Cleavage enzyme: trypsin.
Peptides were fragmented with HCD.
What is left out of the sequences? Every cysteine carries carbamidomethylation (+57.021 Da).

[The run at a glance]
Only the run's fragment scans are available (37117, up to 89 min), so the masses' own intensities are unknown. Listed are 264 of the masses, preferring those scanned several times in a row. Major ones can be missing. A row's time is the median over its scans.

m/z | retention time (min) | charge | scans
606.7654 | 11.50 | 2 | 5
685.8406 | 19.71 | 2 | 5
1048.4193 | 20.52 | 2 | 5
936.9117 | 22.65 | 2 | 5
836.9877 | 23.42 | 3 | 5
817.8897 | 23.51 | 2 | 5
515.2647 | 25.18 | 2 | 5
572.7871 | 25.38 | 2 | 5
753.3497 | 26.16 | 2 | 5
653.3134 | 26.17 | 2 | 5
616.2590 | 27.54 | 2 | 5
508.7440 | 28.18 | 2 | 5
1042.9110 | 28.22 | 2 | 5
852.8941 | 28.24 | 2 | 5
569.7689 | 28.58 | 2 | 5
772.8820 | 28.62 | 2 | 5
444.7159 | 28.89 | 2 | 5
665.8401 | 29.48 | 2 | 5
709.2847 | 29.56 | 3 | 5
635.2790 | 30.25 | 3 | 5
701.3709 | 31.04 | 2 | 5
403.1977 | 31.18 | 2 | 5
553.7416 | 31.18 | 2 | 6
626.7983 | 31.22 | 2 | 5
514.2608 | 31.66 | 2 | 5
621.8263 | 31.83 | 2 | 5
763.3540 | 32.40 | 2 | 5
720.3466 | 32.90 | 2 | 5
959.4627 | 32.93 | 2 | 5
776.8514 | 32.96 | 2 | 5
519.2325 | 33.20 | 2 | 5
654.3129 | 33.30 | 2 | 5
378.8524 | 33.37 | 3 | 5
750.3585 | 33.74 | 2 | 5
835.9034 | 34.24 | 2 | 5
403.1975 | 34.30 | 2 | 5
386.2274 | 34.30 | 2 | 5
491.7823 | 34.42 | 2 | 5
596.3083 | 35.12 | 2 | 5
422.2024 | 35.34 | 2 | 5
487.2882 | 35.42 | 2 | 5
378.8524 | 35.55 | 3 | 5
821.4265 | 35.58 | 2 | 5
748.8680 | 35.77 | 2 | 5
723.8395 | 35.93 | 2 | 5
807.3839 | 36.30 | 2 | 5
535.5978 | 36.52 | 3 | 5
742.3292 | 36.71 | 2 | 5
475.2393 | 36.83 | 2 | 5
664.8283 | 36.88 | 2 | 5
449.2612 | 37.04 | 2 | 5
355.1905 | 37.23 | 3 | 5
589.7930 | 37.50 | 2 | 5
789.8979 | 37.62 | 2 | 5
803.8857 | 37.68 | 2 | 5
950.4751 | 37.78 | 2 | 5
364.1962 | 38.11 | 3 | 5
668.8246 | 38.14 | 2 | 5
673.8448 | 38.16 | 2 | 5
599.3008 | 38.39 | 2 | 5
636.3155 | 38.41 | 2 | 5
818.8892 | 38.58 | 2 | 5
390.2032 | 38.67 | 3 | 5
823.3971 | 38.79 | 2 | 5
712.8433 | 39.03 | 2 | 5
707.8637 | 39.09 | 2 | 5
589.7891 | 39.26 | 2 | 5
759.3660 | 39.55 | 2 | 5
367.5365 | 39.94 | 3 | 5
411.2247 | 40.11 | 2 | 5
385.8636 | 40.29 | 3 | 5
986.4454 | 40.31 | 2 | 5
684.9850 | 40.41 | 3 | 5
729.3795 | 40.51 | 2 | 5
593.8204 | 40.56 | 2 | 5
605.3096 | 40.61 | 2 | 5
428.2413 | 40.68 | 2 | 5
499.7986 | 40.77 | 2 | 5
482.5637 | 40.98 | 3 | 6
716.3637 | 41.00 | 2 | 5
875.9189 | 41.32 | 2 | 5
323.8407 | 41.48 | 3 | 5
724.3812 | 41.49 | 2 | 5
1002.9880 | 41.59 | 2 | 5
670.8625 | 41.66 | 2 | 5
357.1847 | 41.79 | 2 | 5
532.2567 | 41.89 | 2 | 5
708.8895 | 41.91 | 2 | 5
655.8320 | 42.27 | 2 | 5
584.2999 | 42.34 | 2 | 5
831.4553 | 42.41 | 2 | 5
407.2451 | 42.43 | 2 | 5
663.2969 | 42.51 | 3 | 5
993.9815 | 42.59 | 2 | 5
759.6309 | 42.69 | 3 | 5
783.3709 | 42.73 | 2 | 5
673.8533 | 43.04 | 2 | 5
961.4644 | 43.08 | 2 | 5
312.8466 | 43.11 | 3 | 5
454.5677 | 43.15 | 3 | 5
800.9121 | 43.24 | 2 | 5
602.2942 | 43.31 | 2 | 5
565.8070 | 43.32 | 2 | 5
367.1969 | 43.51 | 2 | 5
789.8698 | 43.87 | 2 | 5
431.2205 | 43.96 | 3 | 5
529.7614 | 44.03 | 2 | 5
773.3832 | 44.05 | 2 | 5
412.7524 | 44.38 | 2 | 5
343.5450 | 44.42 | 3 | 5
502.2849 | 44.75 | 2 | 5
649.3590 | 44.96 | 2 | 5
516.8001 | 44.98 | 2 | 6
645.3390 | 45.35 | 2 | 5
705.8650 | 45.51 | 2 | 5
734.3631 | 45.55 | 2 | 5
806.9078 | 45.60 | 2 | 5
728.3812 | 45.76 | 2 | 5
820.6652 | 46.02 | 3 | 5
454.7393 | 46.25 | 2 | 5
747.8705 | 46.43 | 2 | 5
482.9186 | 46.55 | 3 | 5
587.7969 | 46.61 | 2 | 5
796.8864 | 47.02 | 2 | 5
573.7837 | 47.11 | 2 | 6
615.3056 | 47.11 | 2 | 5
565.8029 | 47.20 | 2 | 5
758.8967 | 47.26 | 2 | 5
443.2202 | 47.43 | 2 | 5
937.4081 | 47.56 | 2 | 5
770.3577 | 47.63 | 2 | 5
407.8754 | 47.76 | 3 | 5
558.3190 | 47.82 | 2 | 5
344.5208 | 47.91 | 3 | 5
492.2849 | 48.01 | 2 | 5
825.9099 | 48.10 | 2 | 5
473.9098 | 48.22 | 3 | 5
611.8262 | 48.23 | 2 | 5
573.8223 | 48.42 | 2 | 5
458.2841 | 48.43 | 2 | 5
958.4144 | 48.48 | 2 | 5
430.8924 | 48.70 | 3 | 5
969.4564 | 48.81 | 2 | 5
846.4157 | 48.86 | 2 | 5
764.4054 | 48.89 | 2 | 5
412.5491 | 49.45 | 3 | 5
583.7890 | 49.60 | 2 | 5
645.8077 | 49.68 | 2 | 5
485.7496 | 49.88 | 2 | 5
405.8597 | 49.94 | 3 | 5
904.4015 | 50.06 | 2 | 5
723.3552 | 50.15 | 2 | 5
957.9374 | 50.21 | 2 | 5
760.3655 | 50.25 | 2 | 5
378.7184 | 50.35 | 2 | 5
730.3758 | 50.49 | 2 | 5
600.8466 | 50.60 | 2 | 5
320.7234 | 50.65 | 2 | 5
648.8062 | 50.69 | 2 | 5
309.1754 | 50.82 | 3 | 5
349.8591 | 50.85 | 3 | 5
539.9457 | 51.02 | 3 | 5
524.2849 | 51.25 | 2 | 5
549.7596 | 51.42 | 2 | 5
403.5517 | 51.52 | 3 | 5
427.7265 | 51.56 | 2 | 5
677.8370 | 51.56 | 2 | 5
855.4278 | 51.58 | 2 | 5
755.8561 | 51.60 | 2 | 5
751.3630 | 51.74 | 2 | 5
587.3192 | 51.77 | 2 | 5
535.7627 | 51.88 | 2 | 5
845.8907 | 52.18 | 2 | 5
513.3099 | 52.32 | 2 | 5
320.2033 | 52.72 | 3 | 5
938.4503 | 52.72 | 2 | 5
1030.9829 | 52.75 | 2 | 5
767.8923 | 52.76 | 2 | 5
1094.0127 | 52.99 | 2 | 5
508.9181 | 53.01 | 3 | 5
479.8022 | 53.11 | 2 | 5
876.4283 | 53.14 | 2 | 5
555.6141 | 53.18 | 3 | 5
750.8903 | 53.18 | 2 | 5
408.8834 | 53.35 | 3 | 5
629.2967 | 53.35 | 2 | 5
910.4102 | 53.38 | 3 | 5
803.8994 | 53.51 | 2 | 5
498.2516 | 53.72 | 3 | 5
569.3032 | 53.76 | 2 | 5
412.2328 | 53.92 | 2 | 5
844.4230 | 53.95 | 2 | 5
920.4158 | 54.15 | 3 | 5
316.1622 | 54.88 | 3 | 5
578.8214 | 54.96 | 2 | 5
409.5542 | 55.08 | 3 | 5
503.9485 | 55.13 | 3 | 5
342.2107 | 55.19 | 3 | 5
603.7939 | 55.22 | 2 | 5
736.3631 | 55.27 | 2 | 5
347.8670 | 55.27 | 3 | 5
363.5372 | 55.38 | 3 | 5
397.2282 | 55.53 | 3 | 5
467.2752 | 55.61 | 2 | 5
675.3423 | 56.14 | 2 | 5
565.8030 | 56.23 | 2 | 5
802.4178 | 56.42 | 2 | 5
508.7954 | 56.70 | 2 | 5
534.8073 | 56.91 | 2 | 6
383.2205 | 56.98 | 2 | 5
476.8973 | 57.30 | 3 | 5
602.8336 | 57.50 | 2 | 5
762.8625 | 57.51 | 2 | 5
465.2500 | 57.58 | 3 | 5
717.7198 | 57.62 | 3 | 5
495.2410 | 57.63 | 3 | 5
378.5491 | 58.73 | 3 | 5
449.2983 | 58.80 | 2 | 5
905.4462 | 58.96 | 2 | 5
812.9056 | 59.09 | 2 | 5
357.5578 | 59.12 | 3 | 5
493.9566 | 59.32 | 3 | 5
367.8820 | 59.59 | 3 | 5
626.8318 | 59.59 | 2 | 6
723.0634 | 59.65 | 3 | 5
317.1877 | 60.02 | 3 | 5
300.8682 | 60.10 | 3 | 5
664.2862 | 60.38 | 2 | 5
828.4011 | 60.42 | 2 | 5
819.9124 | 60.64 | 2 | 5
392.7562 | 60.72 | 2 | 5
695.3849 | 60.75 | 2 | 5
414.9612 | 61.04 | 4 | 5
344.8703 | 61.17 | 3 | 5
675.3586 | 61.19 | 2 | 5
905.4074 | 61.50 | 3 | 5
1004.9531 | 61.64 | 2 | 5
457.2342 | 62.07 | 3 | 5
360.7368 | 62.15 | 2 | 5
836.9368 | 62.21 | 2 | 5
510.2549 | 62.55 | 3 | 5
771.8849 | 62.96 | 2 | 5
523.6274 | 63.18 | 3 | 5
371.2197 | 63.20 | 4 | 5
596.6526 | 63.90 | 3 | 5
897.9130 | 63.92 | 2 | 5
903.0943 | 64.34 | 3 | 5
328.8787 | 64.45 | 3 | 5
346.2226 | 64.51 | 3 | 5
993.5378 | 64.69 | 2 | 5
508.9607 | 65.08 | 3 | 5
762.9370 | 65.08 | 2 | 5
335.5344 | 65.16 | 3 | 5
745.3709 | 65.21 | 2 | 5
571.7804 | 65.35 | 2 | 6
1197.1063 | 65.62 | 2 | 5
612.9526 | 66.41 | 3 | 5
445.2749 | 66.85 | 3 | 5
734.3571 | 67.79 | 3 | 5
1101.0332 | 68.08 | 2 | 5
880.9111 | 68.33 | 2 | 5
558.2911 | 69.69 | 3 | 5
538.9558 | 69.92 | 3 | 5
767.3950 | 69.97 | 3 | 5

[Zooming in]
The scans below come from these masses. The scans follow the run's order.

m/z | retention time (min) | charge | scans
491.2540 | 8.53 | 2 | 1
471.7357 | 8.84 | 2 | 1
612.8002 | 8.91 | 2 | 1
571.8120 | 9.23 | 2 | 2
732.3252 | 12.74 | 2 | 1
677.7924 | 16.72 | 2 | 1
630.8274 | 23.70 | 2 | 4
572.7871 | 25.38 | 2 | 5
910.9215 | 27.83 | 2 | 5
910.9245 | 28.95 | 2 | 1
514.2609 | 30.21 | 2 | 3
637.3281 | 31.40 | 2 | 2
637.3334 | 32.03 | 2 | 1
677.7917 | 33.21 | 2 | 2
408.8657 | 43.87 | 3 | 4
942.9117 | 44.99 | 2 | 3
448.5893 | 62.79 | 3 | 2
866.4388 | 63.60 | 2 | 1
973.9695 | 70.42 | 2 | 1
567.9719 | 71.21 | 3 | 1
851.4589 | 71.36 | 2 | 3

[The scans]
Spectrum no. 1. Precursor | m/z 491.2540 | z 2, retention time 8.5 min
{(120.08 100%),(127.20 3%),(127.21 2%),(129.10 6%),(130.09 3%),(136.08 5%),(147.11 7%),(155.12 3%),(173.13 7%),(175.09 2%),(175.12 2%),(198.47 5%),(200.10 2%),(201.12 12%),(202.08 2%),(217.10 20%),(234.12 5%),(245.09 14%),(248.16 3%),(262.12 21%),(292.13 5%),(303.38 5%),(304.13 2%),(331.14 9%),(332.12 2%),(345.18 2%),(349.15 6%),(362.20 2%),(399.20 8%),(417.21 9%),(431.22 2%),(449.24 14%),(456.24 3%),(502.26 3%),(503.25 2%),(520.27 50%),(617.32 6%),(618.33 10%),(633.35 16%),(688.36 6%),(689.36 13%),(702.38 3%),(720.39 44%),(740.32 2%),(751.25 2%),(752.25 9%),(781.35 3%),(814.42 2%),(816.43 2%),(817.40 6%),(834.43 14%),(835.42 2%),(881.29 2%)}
Suggested sequence: FNSIASNTK (prob. 99%)
Ion assignments: immonium F (120.08) | y1-H2O (129.10) | y1-NH3 (130.09) | y1 (147.11) | internal-SI-CO (173.13) | internal-SI (201.12) | internal-NS (202.08) | a2 (234.12) | b2-NH3 (245.09) | y2 (248.16) | b2 (262.12) | b3-H2O (331.14) | b3-NH3 (332.12) | y3-NH3 (345.18) | b3 (349.15) | y3 (362.20) | y4-H2O (431.22) | y4 (449.24) | y5-H2O (502.26) | y5-NH3 (503.25) | y5 (520.27) | y6 (633.35) | y7-H2O (702.38) | y7 (720.39) | y8-H2O (816.43) | y8 (834.43)

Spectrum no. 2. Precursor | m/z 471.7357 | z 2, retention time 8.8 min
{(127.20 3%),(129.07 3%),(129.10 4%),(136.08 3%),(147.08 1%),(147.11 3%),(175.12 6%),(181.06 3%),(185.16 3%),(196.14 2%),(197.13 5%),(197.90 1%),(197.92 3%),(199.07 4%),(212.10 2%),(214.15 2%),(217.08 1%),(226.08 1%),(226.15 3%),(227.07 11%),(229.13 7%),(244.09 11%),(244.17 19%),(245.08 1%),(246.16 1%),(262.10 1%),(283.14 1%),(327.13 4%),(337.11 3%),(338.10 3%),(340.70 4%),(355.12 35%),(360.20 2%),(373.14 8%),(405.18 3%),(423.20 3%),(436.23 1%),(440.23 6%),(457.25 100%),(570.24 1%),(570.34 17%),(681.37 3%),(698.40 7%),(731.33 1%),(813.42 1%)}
Suggested sequence: EDQLPNAR (prob. 99%)
Ion assignments: y1 (175.12) | internal-PN (212.10) | a2 (217.08) | b2-H2O (227.07) | y4 2+ (229.13) | internal-DQ (244.09) | b2 (245.08) | y2 (246.16) | internal-PNA (283.14) | b3-H2O (355.12) | y3 (360.20) | b3 (373.14) | y4-NH3 (440.23) | y4 (457.25) | y5 (570.34) | y6-NH3 (681.37) | y6 (698.40) | y7 (813.42)

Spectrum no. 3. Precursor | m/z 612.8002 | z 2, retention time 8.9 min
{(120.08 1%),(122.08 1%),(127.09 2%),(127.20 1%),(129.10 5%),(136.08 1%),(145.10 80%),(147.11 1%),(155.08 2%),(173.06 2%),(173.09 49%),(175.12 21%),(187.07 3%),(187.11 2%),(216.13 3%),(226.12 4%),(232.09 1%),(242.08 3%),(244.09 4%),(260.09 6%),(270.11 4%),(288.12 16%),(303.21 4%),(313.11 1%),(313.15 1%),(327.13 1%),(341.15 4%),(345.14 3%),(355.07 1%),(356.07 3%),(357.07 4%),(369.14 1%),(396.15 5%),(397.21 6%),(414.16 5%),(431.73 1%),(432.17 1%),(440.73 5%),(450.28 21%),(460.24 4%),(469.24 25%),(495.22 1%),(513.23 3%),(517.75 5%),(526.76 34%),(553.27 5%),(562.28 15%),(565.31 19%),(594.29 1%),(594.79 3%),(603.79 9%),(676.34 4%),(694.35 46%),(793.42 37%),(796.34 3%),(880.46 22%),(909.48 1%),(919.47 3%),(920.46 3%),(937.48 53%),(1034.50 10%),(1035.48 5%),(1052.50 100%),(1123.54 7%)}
Suggested sequence: TADGSVEDFKR (prob. 99%)
Ion assignments: immonium F (120.08) | a2 (145.10) | b2-H2O (155.08) | internal-DG (173.06) | b2 (173.09) | y1 (175.12) | internal-AD (187.07) | internal-SV (187.11) | internal-DGS-H2O (242.08) | internal-ADG (244.09) | internal-DGS (260.09) | b3-H2O (270.11) | b3 (288.12) | y2 (303.21) | b4-H2O (327.13) | b4 (345.14) | y6 2+ (397.21) | b5-H2O (414.16) | y7-H2O 2+ (431.73) | b5 (432.17) | y7 2+ (440.73) | y3 (450.28) | y8-H2O 2+ (460.24) | y8 2+ (469.24) | b6-H2O (513.23) | y9-H2O 2+ (517.75) | y9 2+ (526.76) | y10-H2O 2+ (553.27) | y10 2+ (562.28) | y4 (565.31) | p-H2O 2+ (603.79) | y5-H2O (676.34) | y5 (694.35) | y6 (793.42) | y7 (880.46) | y8-H2O (919.47) | y8 (937.48) | y9-H2O (1034.50) | y9-NH3 (1035.48) | y9 (1052.50) | y10 (1123.54)

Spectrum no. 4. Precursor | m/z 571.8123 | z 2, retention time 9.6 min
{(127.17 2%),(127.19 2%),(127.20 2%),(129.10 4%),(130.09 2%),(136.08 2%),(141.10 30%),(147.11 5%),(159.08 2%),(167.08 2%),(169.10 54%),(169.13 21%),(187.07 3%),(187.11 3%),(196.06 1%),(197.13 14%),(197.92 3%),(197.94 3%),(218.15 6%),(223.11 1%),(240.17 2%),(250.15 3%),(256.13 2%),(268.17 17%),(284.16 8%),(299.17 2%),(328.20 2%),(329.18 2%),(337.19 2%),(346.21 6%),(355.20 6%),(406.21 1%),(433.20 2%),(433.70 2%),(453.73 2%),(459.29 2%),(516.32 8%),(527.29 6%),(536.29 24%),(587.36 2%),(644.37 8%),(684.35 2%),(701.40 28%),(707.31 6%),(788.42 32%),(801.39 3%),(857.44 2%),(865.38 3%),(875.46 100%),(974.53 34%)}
Suggested sequence: APVSSGGAGLQAK (prob. 99%)
Ion assignments: y1-H2O (129.10) | y1-NH3 (130.09) | a2 (141.10) | y1 (147.11) | b2 (169.10) | internal-PV-CO (169.13) | internal-VS (187.11) | internal-PV (197.13) | y2 (218.15) | a3 (240.17) | b3-H2O (250.15) | b3 (268.17) | internal-PVS (284.16) | internal-GLQ (299.17) | y3-H2O (328.20) | y3-NH3 (329.18) | b4-H2O (337.19) | y3 (346.21) | b4 (355.20) | y4 (459.29) | y5 (516.32) | y12-H2O 2+ (527.29) | y12 2+ (536.29) | y6 (587.36) | y7 (644.37) | y8 (701.40) | y9 (788.42) | y10-H2O (857.44) | y10 (875.46) | y11 (974.53)

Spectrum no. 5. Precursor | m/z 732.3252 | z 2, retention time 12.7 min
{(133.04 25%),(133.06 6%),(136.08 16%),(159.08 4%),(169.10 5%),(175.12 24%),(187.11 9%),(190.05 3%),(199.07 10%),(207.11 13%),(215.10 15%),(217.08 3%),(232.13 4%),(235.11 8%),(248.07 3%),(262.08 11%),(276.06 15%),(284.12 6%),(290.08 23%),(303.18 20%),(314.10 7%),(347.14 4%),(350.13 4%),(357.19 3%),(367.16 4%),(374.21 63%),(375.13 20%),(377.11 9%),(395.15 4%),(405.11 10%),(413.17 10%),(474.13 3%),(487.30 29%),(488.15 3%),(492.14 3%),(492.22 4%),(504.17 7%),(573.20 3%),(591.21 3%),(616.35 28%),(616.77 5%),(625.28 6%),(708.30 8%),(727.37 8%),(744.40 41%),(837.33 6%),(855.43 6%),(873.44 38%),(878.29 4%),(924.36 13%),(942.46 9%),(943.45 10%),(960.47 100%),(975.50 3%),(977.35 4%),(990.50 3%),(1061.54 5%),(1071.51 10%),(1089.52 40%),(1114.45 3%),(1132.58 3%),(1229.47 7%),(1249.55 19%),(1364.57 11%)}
Suggested sequence: VDCESEQEIAQR (prob. 99%)
Ion assignments: immonium C(cam) (133.04) | y1 (175.12) | a2 (187.11) | internal-ES-H2O (199.07) | b2 (215.10) | internal-ES (217.08) | internal-DC-CO (248.07) | internal-CE-CO (262.08) | internal-DC (276.06) | internal-CE (290.08) | y2 (303.18) | a3 (347.14) | y3-NH3 (357.19) | y3 (374.21) | b3 (375.13) | internal-CES (377.11) | internal-DCE (405.11) | y4 (487.30) | internal-DCES (492.14) | b4 (504.17) | b5 (591.21) | y10-NH3 2+ (616.77) | y10 2+ (625.28) | y6-NH3 (727.37) | y6 (744.40) | y7-H2O (855.43) | y7 (873.44) | y8-H2O (942.46) | y8-NH3 (943.45) | y8 (960.47) | b8 (977.35) | y9-H2O (1071.51) | y9 (1089.52) | y10 (1249.55) | y11 (1364.57)

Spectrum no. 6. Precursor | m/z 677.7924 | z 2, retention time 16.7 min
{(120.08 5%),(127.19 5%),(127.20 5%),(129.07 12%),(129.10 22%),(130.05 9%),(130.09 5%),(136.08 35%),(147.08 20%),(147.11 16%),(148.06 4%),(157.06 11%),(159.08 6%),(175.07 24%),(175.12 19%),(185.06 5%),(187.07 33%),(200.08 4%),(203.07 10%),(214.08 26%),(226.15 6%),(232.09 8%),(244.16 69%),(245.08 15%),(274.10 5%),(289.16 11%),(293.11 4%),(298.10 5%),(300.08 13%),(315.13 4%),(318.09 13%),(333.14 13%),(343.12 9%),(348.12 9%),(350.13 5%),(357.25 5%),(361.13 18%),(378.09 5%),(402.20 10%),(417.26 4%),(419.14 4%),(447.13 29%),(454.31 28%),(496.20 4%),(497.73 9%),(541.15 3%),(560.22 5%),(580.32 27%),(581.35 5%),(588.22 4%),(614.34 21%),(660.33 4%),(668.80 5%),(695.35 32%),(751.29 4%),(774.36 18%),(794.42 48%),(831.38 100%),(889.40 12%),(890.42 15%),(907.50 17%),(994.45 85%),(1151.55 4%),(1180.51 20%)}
Suggested sequence: SSGEYGCCPLPK (prob. 99%)
Ion assignments: y1-H2O (129.10) | y1-NH3 (130.09) | immonium Y (136.08) | a2 (147.08) | y1 (147.11) | b2-H2O (157.06) | internal-GE-CO (159.08) | b2 (175.07) | internal-GE (187.07) | b3-H2O (214.08) | y2-H2O (226.15) | b3 (232.09) | y2 (244.16) | internal-SGE (274.10) | internal-EY (293.11) | a4 (333.14) | b4-H2O (343.12) | internal-GEY (350.13) | y3 (357.25) | b4 (361.13) | internal-GCC (378.09) | y4 (454.31) | y8 2+ (497.73) | internal-YGCC (541.15) | y6 (774.36) | y7 (831.38) | y8 (994.45) | y10 (1180.51)

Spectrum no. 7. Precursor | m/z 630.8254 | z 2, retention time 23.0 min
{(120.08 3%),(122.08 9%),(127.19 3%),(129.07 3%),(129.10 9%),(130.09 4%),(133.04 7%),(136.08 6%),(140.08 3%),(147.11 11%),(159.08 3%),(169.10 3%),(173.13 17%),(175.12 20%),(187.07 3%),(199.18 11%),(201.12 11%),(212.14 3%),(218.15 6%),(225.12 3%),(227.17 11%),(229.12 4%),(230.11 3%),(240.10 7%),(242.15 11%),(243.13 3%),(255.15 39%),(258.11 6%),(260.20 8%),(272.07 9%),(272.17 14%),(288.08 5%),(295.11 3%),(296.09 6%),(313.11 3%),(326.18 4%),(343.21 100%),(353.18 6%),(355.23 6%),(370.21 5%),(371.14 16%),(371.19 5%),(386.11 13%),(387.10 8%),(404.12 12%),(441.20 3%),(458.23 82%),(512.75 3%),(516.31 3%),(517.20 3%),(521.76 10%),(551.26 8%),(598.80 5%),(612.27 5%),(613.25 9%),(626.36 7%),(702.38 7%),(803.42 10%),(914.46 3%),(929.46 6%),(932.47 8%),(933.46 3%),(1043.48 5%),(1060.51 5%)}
Suggested sequence: SLQETGEQAVAK (prob. 99%)
Ion assignments: y1-H2O (129.10) | y1-NH3 (130.09) | y1 (147.11) | a2 (173.13) | b2 (201.12) | y2 (218.15) | b4-NH3 (441.20) | y5 (516.31) | y10-H2O 2+ (521.76) | y7 (702.38) | y8 (803.42) | y9-H2O (914.46) | y9 (932.47) | b10 (1043.48)

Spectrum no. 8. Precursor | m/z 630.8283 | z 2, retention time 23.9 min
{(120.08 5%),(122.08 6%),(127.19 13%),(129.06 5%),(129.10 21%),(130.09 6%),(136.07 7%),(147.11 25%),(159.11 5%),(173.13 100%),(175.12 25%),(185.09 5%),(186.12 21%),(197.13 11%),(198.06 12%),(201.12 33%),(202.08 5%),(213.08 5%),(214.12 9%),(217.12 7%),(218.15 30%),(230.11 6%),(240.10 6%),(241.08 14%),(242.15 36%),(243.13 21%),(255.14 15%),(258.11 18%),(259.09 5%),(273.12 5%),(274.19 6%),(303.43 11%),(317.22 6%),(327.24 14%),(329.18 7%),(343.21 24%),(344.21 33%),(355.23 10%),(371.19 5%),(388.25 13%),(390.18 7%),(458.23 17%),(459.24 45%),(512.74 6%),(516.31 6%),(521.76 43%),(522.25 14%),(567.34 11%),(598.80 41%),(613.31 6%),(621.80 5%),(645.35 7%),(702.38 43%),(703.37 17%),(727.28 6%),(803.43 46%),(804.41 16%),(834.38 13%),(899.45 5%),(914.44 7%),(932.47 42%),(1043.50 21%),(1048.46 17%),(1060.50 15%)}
The same precursor as scan 7. The peaks in common include that scan's b2, b10, y1, y2, y5, y7, y8 and y9.
Suggested sequence: SLQETGEQAVAK (prob. 99%)
Ion assignments: y1-H2O (129.10) | y1-NH3 (130.09) | y1 (147.11) | a2 (173.13) | b2 (201.12) | y2 (218.15) | internal-QE-CO (230.11) | internal-QE-H2O (240.10) | internal-LQ (242.15) | internal-QE (258.11) | y3 (317.22) | b3 (329.18) | y4 (388.25) | b4 (458.23) | y5 (516.31) | y10-H2O 2+ (521.76) | y10-NH3 2+ (522.25) | y6 (645.35) | y7 (702.38) | y8 (803.43) | y9-H2O (914.44) | y9 (932.47) | b10 (1043.50)

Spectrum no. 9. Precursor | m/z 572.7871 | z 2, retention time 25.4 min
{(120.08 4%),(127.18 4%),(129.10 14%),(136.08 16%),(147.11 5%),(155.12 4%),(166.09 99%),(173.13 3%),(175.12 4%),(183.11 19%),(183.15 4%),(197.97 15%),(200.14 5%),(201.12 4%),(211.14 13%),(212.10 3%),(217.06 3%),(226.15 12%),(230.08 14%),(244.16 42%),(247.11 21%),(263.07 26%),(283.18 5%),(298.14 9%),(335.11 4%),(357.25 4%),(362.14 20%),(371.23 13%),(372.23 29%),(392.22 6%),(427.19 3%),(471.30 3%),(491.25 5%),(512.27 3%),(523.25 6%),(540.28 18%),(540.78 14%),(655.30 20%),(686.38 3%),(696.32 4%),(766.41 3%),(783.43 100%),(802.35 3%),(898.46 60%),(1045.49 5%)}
Suggested sequence: VM(ox)DPNTNLPK (prob. 99%)
Ion assignments: y1-H2O (129.10) | y1 (147.11) | b2-CH4SO (183.11) | internal-LP-CO (183.15) | internal-LP (211.14) | internal-PN (212.10) | y2-H2O (226.15) | y2 (244.16) | b2 (247.11) | internal-M(ox)D (263.07) | b3-CH4SO (298.14) | y3 (357.25) | b3 (362.14) | y7 2+ (392.22) | internal-PNTN (427.19) | y4 (471.30) | y9-CH4SO 2+ (491.25) | y9 2+ (523.25) | internal-PNTNL (540.28) | p-CH4SO 2+ (540.78) | y6 (686.38) | y7-NH3 (766.41) | y7 (783.43) | y8 (898.46) | y9 (1045.49)

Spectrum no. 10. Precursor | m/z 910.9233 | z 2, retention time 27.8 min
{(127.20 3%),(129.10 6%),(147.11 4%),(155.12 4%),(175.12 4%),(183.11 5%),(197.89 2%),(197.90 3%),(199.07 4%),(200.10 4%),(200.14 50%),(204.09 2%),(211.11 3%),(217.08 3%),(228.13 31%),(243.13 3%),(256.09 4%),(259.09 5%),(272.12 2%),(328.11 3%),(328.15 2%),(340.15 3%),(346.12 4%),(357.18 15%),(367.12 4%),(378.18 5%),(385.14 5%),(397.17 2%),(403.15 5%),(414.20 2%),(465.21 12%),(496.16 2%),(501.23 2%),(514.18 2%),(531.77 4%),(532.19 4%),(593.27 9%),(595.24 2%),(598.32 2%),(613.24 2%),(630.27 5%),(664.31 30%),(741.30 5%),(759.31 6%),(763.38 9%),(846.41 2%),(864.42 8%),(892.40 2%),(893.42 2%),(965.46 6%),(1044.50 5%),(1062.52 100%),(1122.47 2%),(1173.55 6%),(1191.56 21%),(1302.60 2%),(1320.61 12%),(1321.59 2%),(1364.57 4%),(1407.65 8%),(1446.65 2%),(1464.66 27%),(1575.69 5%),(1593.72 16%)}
Suggested sequence: NIEGSEEPTTVAQSCAK (prob. 99%)
Ion assignments: y1-H2O (129.10) | y1 (147.11) | internal-SE-H2O (199.07) | internal-AQ (200.10) | a2 (200.14) | b2-NH3 (211.11) | internal-SE (217.08) | b2 (228.13) | internal-IE (243.13) | internal-EE (259.09) | internal-SEE-H2O (328.11) | internal-EPT (328.15) | b3-NH3 (340.15) | internal-SEE (346.12) | b3 (357.18) | y3 (378.18) | b4-NH3 (397.17) | internal-EGSE (403.15) | b4 (414.20) | y4 (465.21) | b5 (501.23) | y10 2+ (531.77) | y5 (593.27) | internal-PTTVAQ (598.32) | b6-NH3 (613.24) | b6 (630.27) | y6 (664.31) | b7-H2O (741.30) | b7 (759.31) | y7 (763.38) | y8-H2O (846.41) | y8 (864.42) | y9 (965.46) | y10-H2O (1044.50) | y10 (1062.52) | y11-H2O (1173.55) | y11 (1191.56) | y12-H2O (1302.60) | y12 (1320.61) | y13 (1407.65) | y14-H2O (1446.65) | y14 (1464.66) | y15-H2O (1575.69) | y15 (1593.72)

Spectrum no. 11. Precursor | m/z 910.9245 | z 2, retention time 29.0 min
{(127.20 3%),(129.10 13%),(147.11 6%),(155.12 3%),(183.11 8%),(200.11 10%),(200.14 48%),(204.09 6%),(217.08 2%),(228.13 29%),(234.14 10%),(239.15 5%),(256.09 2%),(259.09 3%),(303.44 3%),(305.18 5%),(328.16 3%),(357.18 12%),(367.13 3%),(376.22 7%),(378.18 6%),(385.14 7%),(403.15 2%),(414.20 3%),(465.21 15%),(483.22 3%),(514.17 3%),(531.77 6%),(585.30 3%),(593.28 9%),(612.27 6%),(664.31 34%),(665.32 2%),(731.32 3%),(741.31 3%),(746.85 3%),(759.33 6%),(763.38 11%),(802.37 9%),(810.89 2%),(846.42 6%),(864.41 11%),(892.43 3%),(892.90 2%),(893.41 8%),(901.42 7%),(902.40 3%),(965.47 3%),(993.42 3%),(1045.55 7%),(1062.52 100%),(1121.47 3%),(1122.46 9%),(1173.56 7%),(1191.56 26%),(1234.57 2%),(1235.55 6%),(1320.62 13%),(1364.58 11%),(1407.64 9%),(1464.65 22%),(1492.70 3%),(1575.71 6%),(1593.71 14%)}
Same precursor as scan 10. The peaks in common include scan 10's y9, y10, y10 2+, y11, y12, y13, y14 and y15.
Suggested sequence: NIEGSEEPTTVAQSCAK (prob. 99%)
Ion assignments: y1-H2O (129.10) | y1 (147.11) | a2 (200.14) | internal-SE (217.08) | b2 (228.13) | internal-EE (259.09) | b3 (357.18) | y3 (378.18) | b4 (414.20) | y4 (465.21) | b5-H2O (483.22) | y10 2+ (531.77) | y5 (593.28) | b6-H2O (612.27) | y6 (664.31) | a7 (731.32) | b7-H2O (741.31) | b7 (759.33) | y7 (763.38) | y8-H2O (846.42) | y8 (864.41) | p-NH3 2+ (902.40) | y9 (965.47) | y10 (1062.52) | y11-H2O (1173.56) | y11 (1191.56) | y12 (1320.62) | y13 (1407.64) | y14 (1464.65) | y15-H2O (1575.71) | y15 (1593.71)

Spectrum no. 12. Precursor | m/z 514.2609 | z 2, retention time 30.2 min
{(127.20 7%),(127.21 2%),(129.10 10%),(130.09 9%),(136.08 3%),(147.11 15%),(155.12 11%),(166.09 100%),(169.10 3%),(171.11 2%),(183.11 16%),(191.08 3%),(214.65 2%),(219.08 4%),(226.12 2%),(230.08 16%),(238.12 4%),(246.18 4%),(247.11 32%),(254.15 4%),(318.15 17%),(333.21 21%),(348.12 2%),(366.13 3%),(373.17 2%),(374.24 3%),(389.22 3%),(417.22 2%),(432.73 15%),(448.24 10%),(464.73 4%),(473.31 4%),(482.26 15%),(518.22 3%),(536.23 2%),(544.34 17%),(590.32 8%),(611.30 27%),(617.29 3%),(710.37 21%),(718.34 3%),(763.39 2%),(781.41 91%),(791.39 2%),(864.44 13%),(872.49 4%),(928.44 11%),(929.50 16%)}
Suggested sequence: VM(ox)AVYDSVK (prob. 99%)
Ion assignments: y1-H2O (129.10) | y1-NH3 (130.09) | immonium Y (136.08) | y1 (147.11) | internal-AV (171.11) | b2-CH4SO (183.11) | internal-M(ox)A-CO (191.08) | internal-M(ox)A (219.08) | y2 (246.18) | b2 (247.11) | b3-CH4SO (254.15) | b3 (318.15) | y3 (333.21) | internal-YDS-H2O (348.12) | internal-YDS (366.13) | b4 (417.22) | y8-CH4SO 2+ (432.73) | y4 (448.24) | y8 2+ (464.73) | p-CH4SO 2+ (482.26) | y5 (611.30) | y6 (710.37) | b7-CH4SO (718.34) | y7 (781.41) | y8-CH4SO (864.44) | y8 (928.44)
Apparently also in the isolation window: VGDNVAVQVK (2+, m/z 514.79): y3 (374.24) | y4 (473.31) | y5 (544.34) | y9 (929.50)

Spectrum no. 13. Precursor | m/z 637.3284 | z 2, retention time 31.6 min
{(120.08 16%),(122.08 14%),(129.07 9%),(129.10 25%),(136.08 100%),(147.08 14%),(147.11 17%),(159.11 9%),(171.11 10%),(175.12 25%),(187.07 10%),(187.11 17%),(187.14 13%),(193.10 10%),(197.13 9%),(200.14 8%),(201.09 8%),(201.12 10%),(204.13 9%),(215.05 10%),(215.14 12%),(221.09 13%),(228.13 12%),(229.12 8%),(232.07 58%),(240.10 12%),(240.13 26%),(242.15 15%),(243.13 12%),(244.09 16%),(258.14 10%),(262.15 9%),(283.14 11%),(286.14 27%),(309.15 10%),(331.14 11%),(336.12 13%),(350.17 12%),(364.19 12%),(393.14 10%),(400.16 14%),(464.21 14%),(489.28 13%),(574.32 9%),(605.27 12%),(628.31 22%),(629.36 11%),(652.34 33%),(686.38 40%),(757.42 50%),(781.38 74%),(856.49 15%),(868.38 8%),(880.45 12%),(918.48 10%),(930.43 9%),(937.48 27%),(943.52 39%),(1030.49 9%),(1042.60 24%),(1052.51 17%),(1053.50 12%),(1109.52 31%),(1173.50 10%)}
Suggested sequence: ACVSVAGPTQVGK (prob. 90%)
Ion assignments: y1-H2O (129.10) | y1 (147.11) | y2-NH3 (187.11) | y2 (204.13) | internal-VAG (228.13) | b2 (232.07) | internal-SVA-H2O (240.13) | internal-SVA (258.14) | b3 (331.14) | b4-H2O (400.16) | y6 (629.36) | y7 (686.38) | y8 (757.42) | y9 (856.49) | y10 (943.52) | y11 (1042.60) | b11-H2O (1052.51) | b11-NH3 (1053.50)

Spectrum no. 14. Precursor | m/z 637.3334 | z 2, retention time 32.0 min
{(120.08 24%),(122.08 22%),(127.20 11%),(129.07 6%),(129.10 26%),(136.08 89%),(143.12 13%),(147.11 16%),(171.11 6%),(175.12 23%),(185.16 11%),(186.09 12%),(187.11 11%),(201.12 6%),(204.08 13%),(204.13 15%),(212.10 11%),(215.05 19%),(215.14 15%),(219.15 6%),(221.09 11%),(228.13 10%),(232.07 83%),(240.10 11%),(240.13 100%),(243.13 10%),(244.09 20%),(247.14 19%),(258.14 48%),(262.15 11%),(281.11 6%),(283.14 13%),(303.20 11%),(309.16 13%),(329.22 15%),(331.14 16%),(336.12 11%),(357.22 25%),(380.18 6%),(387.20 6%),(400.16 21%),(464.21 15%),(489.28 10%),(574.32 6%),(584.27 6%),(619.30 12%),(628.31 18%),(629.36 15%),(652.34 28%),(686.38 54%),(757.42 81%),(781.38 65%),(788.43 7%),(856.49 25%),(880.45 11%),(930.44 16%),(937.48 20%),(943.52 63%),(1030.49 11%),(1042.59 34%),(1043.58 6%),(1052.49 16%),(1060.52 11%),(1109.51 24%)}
Same precursor as scan 13 and at about the same time. Recurring here: that scan's y1, y2, y6, y7, y8, y9, y10 and y11.
Suggested sequence: ACVSVAGPTQVGK (prob. 99%)
Ion assignments: y1-H2O (129.10) | y1 (147.11) | y2-NH3 (187.11) | a2 (204.08) | y2 (204.13) | internal-VAG (228.13) | b2 (232.07) | internal-SVA-H2O (240.13) | internal-SVA (258.14) | y3 (303.20) | b3 (331.14) | internal-VSVA (357.22) | b4-H2O (400.16) | y6 (629.36) | y7 (686.38) | y8 (757.42) | y9 (856.49) | y10 (943.52) | y11 (1042.59)

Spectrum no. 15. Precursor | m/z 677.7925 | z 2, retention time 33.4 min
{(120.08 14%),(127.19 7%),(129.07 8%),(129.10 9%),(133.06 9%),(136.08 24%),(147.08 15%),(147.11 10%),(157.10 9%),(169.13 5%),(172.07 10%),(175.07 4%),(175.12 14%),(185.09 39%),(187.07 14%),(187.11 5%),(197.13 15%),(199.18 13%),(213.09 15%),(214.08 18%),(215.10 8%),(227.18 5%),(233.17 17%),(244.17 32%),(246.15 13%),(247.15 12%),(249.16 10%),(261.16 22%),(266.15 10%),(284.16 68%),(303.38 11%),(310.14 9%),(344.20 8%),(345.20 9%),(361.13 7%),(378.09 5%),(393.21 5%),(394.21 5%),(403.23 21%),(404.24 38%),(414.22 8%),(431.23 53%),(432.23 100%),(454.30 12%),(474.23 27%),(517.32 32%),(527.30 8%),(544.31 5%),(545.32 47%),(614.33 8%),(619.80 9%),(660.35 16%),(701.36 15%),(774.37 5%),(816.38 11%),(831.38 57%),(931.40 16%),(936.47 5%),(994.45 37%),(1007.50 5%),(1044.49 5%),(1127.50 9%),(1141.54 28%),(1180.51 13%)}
Same precursor as scan 6, but 17 min later. Recurring here: scan 6's b4, y1, y2, y4, y6, y7, y8 and y10.
Suggested sequence: SSGEYGCCPLPK (prob. 99%)
Ion assignments: y1-H2O (129.10) | immonium Y (136.08) | a2 (147.08) | y1 (147.11) | b2 (175.07) | b3-H2O (214.08) | y2 (244.17) | b4 (361.13) | internal-GCC (378.09) | y4 (454.30) | y5 (614.33) | y6 (774.37) | y7 (831.38) | y8 (994.45) | y10 (1180.51)

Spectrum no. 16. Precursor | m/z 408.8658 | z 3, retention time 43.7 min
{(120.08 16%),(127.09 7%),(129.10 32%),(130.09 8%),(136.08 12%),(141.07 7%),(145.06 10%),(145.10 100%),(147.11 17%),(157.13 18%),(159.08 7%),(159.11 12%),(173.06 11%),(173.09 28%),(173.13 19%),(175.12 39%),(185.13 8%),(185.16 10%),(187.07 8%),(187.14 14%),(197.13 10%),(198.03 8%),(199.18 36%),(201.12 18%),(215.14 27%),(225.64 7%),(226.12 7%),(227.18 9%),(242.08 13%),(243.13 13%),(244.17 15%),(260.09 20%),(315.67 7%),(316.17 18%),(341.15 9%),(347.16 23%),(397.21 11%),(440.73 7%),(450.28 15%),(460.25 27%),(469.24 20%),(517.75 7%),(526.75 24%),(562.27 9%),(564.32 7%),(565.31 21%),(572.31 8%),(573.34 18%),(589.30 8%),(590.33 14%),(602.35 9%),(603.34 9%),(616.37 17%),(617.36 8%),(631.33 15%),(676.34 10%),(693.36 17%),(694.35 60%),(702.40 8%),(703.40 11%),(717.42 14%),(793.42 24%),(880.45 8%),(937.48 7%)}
The same neutral mass as scan 3, at another charge, but 35 min later. Recurring here: scan 3's y6, y6 2+, y7, y7 2+, y8, y8 2+, y9 2+ and y10 2+.
Suggested sequence: TADGSVEDFKR (prob. 99%)
Ion assignments: immonium F (120.08) | a2 (145.10) | b2 (173.09) | y1 (175.12) | y3 2+ (225.64) | internal-DGS-H2O (242.08) | internal-DGS (260.09) | y6 2+ (397.21) | y7 2+ (440.73) | y3 (450.28) | y8 2+ (469.24) | y9-H2O 2+ (517.75) | y9 2+ (526.75) | y10 2+ (562.27) | y4 (565.31) | y5-H2O (676.34) | y5 (694.35) | y6 (793.42) | y7 (880.45) | y8 (937.48)

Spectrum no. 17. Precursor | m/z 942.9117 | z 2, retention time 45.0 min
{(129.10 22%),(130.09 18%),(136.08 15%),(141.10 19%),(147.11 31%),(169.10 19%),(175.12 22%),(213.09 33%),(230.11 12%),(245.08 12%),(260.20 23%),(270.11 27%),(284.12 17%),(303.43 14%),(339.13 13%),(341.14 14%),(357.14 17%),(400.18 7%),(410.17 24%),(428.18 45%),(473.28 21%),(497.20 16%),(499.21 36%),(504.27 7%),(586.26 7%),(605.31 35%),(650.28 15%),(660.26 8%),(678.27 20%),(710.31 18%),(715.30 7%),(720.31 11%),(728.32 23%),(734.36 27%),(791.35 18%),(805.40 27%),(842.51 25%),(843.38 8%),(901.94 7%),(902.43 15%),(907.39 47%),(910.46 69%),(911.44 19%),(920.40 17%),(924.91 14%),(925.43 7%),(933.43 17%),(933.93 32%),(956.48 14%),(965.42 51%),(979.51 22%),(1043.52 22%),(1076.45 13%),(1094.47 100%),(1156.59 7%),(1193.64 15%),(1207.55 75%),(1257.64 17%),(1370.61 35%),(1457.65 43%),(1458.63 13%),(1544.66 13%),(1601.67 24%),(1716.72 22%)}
Suggested sequence: APDGSSYIECAETDEIK (prob. 99%)
Ion assignments: y1-H2O (129.10) | y1-NH3 (130.09) | immonium Y (136.08) | a2 (141.10) | y1 (147.11) | b2 (169.10) | internal-PD (213.09) | internal-DE (245.08) | y2 (260.20) | internal-PDG (270.11) | b3 (284.12) | b4 (341.14) | internal-PDGS (357.14) | a5 (400.18) | b5-H2O (410.17) | b5 (428.18) | b6-H2O (497.20) | y4 (504.27) | y5 (605.31) | a7 (650.28) | b7-H2O (660.26) | b7 (678.27) | y12-H2O 2+ (720.31) | y6 (734.36) | b8 (791.35) | y7 (805.40) | y16 2+ (907.39) | b9 (920.40) | y8 (965.42) | y9-H2O (1076.45) | y9 (1094.47) | y10 (1207.55) | y11 (1370.61) | y12 (1457.65) | y13 (1544.66) | y14 (1601.67) | y15 (1716.72)

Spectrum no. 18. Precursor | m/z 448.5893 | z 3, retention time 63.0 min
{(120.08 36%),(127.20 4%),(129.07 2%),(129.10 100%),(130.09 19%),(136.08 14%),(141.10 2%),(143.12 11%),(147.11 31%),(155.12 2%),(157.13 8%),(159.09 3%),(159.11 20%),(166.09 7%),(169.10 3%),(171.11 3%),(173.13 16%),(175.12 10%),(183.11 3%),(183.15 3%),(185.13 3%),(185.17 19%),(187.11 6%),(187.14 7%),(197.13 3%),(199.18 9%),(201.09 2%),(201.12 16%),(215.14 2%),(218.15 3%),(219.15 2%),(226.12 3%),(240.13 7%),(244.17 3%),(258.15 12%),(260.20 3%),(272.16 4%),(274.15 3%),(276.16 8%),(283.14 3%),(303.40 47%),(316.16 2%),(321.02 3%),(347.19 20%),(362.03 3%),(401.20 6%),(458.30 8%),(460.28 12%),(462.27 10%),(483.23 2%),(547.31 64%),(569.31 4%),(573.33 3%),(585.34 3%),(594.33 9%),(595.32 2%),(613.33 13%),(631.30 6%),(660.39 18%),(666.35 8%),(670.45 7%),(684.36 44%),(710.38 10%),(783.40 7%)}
Suggested sequence: KQALDGAISLAEK (prob. 99%)
Ion assignments: b2-H2O 2+ (120.08) | internal-GA (129.07) | y1-H2O (129.10) | y1-NH3 (130.09) | y1 (147.11) | internal-AL-CO (157.13) | internal-IS-CO (173.13) | internal-IS-H2O (183.11) | internal-AL (185.13) | internal-AE (201.09) | internal-IS (201.12) | b2-NH3 (240.13) | y2-H2O (258.15) | internal-AIS (272.16) | y2 (276.16) | y3 (347.19) | internal-SLAE (401.20) | y4 (460.28) | y5 (547.31) | a6 (585.34) | b6-H2O (595.32) | b6 (613.33) | y6 (660.39) | b7-H2O (666.35) | b7 (684.36)

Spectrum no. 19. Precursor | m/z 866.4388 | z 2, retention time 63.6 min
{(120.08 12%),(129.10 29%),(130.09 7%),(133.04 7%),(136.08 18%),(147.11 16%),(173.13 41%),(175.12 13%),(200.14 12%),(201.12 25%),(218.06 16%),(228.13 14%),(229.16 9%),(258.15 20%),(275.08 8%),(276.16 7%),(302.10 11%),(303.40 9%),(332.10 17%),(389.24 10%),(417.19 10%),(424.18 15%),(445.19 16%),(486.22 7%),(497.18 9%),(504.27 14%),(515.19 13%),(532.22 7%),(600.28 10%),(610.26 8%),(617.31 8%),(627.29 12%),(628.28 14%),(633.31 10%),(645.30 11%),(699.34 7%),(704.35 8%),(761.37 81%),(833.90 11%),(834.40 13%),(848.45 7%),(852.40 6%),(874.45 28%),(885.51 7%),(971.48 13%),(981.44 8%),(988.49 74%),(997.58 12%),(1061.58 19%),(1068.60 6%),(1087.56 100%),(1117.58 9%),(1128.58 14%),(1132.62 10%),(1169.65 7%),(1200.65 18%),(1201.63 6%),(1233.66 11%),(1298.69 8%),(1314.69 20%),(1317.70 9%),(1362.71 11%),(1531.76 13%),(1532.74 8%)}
Suggested sequence: SIGCNIVNIGAEDLEK (prob. 90%)
Ion assignments: y1-H2O (129.10) | y1-NH3 (130.09) | immonium C(cam) (133.04) | y1 (147.11) | a2 (173.13) | internal-NI-CO (200.14) | b2 (201.12) | internal-GC (218.06) | internal-NI (228.13) | b3 (258.15) | y2 (276.16) | internal-GCN (332.10) | y3 (389.24) | internal-IGCN (445.19) | y4 (504.27) | b5-NH3 (515.19) | b5 (532.22) | a6 (617.31) | b6-H2O (627.29) | b6-NH3 (628.28) | y5 (633.31) | b6 (645.30) | y6 (704.35) | y7 (761.37) | y8 (874.45) | y9-NH3 (971.48) | y9 (988.49) | y10 (1087.56) | y11 (1200.65) | y12 (1314.69)

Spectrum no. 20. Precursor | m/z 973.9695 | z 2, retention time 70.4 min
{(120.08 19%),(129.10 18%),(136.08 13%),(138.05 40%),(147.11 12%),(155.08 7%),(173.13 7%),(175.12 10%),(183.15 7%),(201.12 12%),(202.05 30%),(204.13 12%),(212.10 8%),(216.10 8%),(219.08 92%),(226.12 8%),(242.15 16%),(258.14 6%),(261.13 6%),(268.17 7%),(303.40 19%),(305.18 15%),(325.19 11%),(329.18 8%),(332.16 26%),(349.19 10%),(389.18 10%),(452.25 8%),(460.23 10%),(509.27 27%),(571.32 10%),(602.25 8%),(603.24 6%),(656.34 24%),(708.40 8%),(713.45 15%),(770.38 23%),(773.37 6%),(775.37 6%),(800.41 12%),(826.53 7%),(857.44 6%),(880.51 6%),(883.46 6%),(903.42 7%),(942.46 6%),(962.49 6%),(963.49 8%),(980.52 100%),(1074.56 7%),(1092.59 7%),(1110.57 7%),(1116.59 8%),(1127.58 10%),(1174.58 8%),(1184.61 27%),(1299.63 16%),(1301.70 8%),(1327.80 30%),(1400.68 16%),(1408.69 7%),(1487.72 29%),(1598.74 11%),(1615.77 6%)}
Suggested sequence: AM(ox)IQSTDGFPLNFGFTGK (prob. 99%)
Ion assignments: immonium F (120.08) | y1-H2O (129.10) | y1 (147.11) | b2-CH4SO (155.08) | y2 (204.13) | internal-QS (216.10) | b2 (219.08) | internal-IQ (242.15) | internal-M(ox)I (261.13) | b3-CH4SO (268.17) | y3 (305.18) | internal-PLN (325.19) | internal-IQS (329.18) | b3 (332.16) | y4 (452.25) | b4 (460.23) | y5 (509.27) | y6 (656.34) | y7 (770.38) | y8 (883.46) | b9-CH4SO (903.42) | y9-NH3 (963.49) | y9 (980.52) | y10-NH3 (1110.57) | y10 (1127.58) | y11 (1184.61) | y12 (1299.63) | y13 (1400.68) | y14 (1487.72) | y15-NH3 (1598.74) | y15 (1615.77)

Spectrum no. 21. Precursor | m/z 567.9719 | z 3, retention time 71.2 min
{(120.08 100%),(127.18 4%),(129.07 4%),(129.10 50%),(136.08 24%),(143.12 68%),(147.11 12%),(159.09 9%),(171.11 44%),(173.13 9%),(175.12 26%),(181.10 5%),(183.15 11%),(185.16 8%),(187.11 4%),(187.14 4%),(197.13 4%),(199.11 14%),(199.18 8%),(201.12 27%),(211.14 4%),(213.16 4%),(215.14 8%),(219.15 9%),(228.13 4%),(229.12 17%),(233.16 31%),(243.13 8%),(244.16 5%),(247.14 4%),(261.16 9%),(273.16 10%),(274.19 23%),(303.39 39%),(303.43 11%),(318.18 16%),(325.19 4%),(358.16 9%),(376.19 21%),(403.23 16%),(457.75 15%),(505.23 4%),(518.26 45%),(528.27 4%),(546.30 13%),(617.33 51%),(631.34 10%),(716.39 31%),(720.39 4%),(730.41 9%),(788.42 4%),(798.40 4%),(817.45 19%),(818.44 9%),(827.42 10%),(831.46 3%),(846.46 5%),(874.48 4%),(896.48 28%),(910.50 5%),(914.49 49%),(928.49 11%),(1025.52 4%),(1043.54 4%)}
Suggested sequence: AVFIDLEPTVVDEVR (prob. 99%)
Ion assignments: immonium F (120.08) | a2 (143.12) | b2 (171.11) | internal-TV-CO (173.13) | y1 (175.12) | internal-PT-H2O (181.10) | internal-PT (199.11) | internal-TV (201.12) | internal-LE-CO (215.14) | internal-VF-CO (219.15) | internal-FI-CO (233.16) | internal-LE (243.13) | internal-VF (247.14) | internal-FI (261.16) | y2 (274.19) | b3 (318.18) | internal-DLE (358.16) | internal-FID (376.19) | y3 (403.23) | y8 2+ (457.75) | y4 (518.26) | b5 (546.30) | y5 (617.33) | y6 (716.39) | b7 (788.42) | y7 (817.45) | y8-H2O (896.48) | y8 (914.49) | y9-H2O (1025.52) | y9 (1043.54)

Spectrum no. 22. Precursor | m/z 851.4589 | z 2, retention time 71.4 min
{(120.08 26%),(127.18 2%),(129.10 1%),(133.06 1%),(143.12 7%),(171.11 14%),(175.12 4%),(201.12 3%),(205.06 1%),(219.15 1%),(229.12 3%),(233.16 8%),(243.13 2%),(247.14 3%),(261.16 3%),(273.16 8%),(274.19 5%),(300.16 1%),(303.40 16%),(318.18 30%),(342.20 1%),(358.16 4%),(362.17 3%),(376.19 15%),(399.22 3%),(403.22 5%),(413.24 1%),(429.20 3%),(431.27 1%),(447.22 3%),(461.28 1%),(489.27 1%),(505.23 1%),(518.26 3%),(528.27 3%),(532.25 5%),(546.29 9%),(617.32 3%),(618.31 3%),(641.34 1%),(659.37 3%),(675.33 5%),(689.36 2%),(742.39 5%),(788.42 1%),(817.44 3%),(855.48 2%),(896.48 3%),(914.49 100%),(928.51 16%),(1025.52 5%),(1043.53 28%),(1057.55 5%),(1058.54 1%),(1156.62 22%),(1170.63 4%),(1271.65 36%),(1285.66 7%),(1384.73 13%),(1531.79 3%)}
Same neutral mass as scan 21, at another charge and at about the same time. Recurring here: that scan's b7, y1, y2, y4, y5, y7, y8 and y9.
Suggested sequence: AVFIDLEPTVVDEVR (prob. 99%)
Ion assignments: immonium F (120.08) | a2 (143.12) | b2 (171.11) | y1 (175.12) | internal-TV (201.12) | internal-VF-CO (219.15) | internal-ID (229.12) | internal-FI-CO (233.16) | internal-LE (243.13) | internal-VF (247.14) | internal-FI (261.16) | y2 (274.19) | b3 (318.18) | internal-IDL (342.20) | internal-DLE (358.16) | internal-FID (376.19) | b4 (431.27) | internal-FIDL (489.27) | y4 (518.26) | b5 (546.29) | y5 (617.32) | b6 (659.37) | b7 (788.42) | y7 (817.44) | y8-H2O (896.48) | y8 (914.49) | y9-H2O (1025.52) | y9 (1043.53) | y10 (1156.62) | y11 (1271.65) | y12 (1384.73) | y13 (1531.79)

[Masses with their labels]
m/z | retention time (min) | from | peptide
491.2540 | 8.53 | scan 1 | FNSIASNTK
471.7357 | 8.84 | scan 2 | EDQLPNAR
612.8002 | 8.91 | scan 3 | TADGSVEDFKR
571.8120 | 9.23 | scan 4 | APVSSGGAGLQAK
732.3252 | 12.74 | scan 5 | VDCESEQEIAQR
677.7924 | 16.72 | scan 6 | SSGEYGCCPLPK
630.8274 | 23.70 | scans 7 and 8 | SLQETGEQAVAK
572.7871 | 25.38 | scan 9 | VM(ox)DPNTNLPK
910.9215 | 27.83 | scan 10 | NIEGSEEPTTVAQSCAK
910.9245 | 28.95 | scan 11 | NIEGSEEPTTVAQSCAK
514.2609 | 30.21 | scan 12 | VM(ox)AVYDSVK
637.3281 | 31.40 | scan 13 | ACVSVAGPTQVGK
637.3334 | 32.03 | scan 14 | ACVSVAGPTQVGK
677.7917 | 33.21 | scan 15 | SSGEYGCCPLPK
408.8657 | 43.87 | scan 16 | TADGSVEDFKR
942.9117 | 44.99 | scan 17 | APDGSSYIECAETDEIK
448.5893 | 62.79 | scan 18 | KQALDGAISLAEK
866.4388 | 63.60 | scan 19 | SIGCNIVNIGAEDLEK
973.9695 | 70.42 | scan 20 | AM(ox)IQSTDGFPLNFGFTGK
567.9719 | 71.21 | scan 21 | AVFIDLEPTVVDEVR
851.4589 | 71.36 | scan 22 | AVFIDLEPTVVDEVR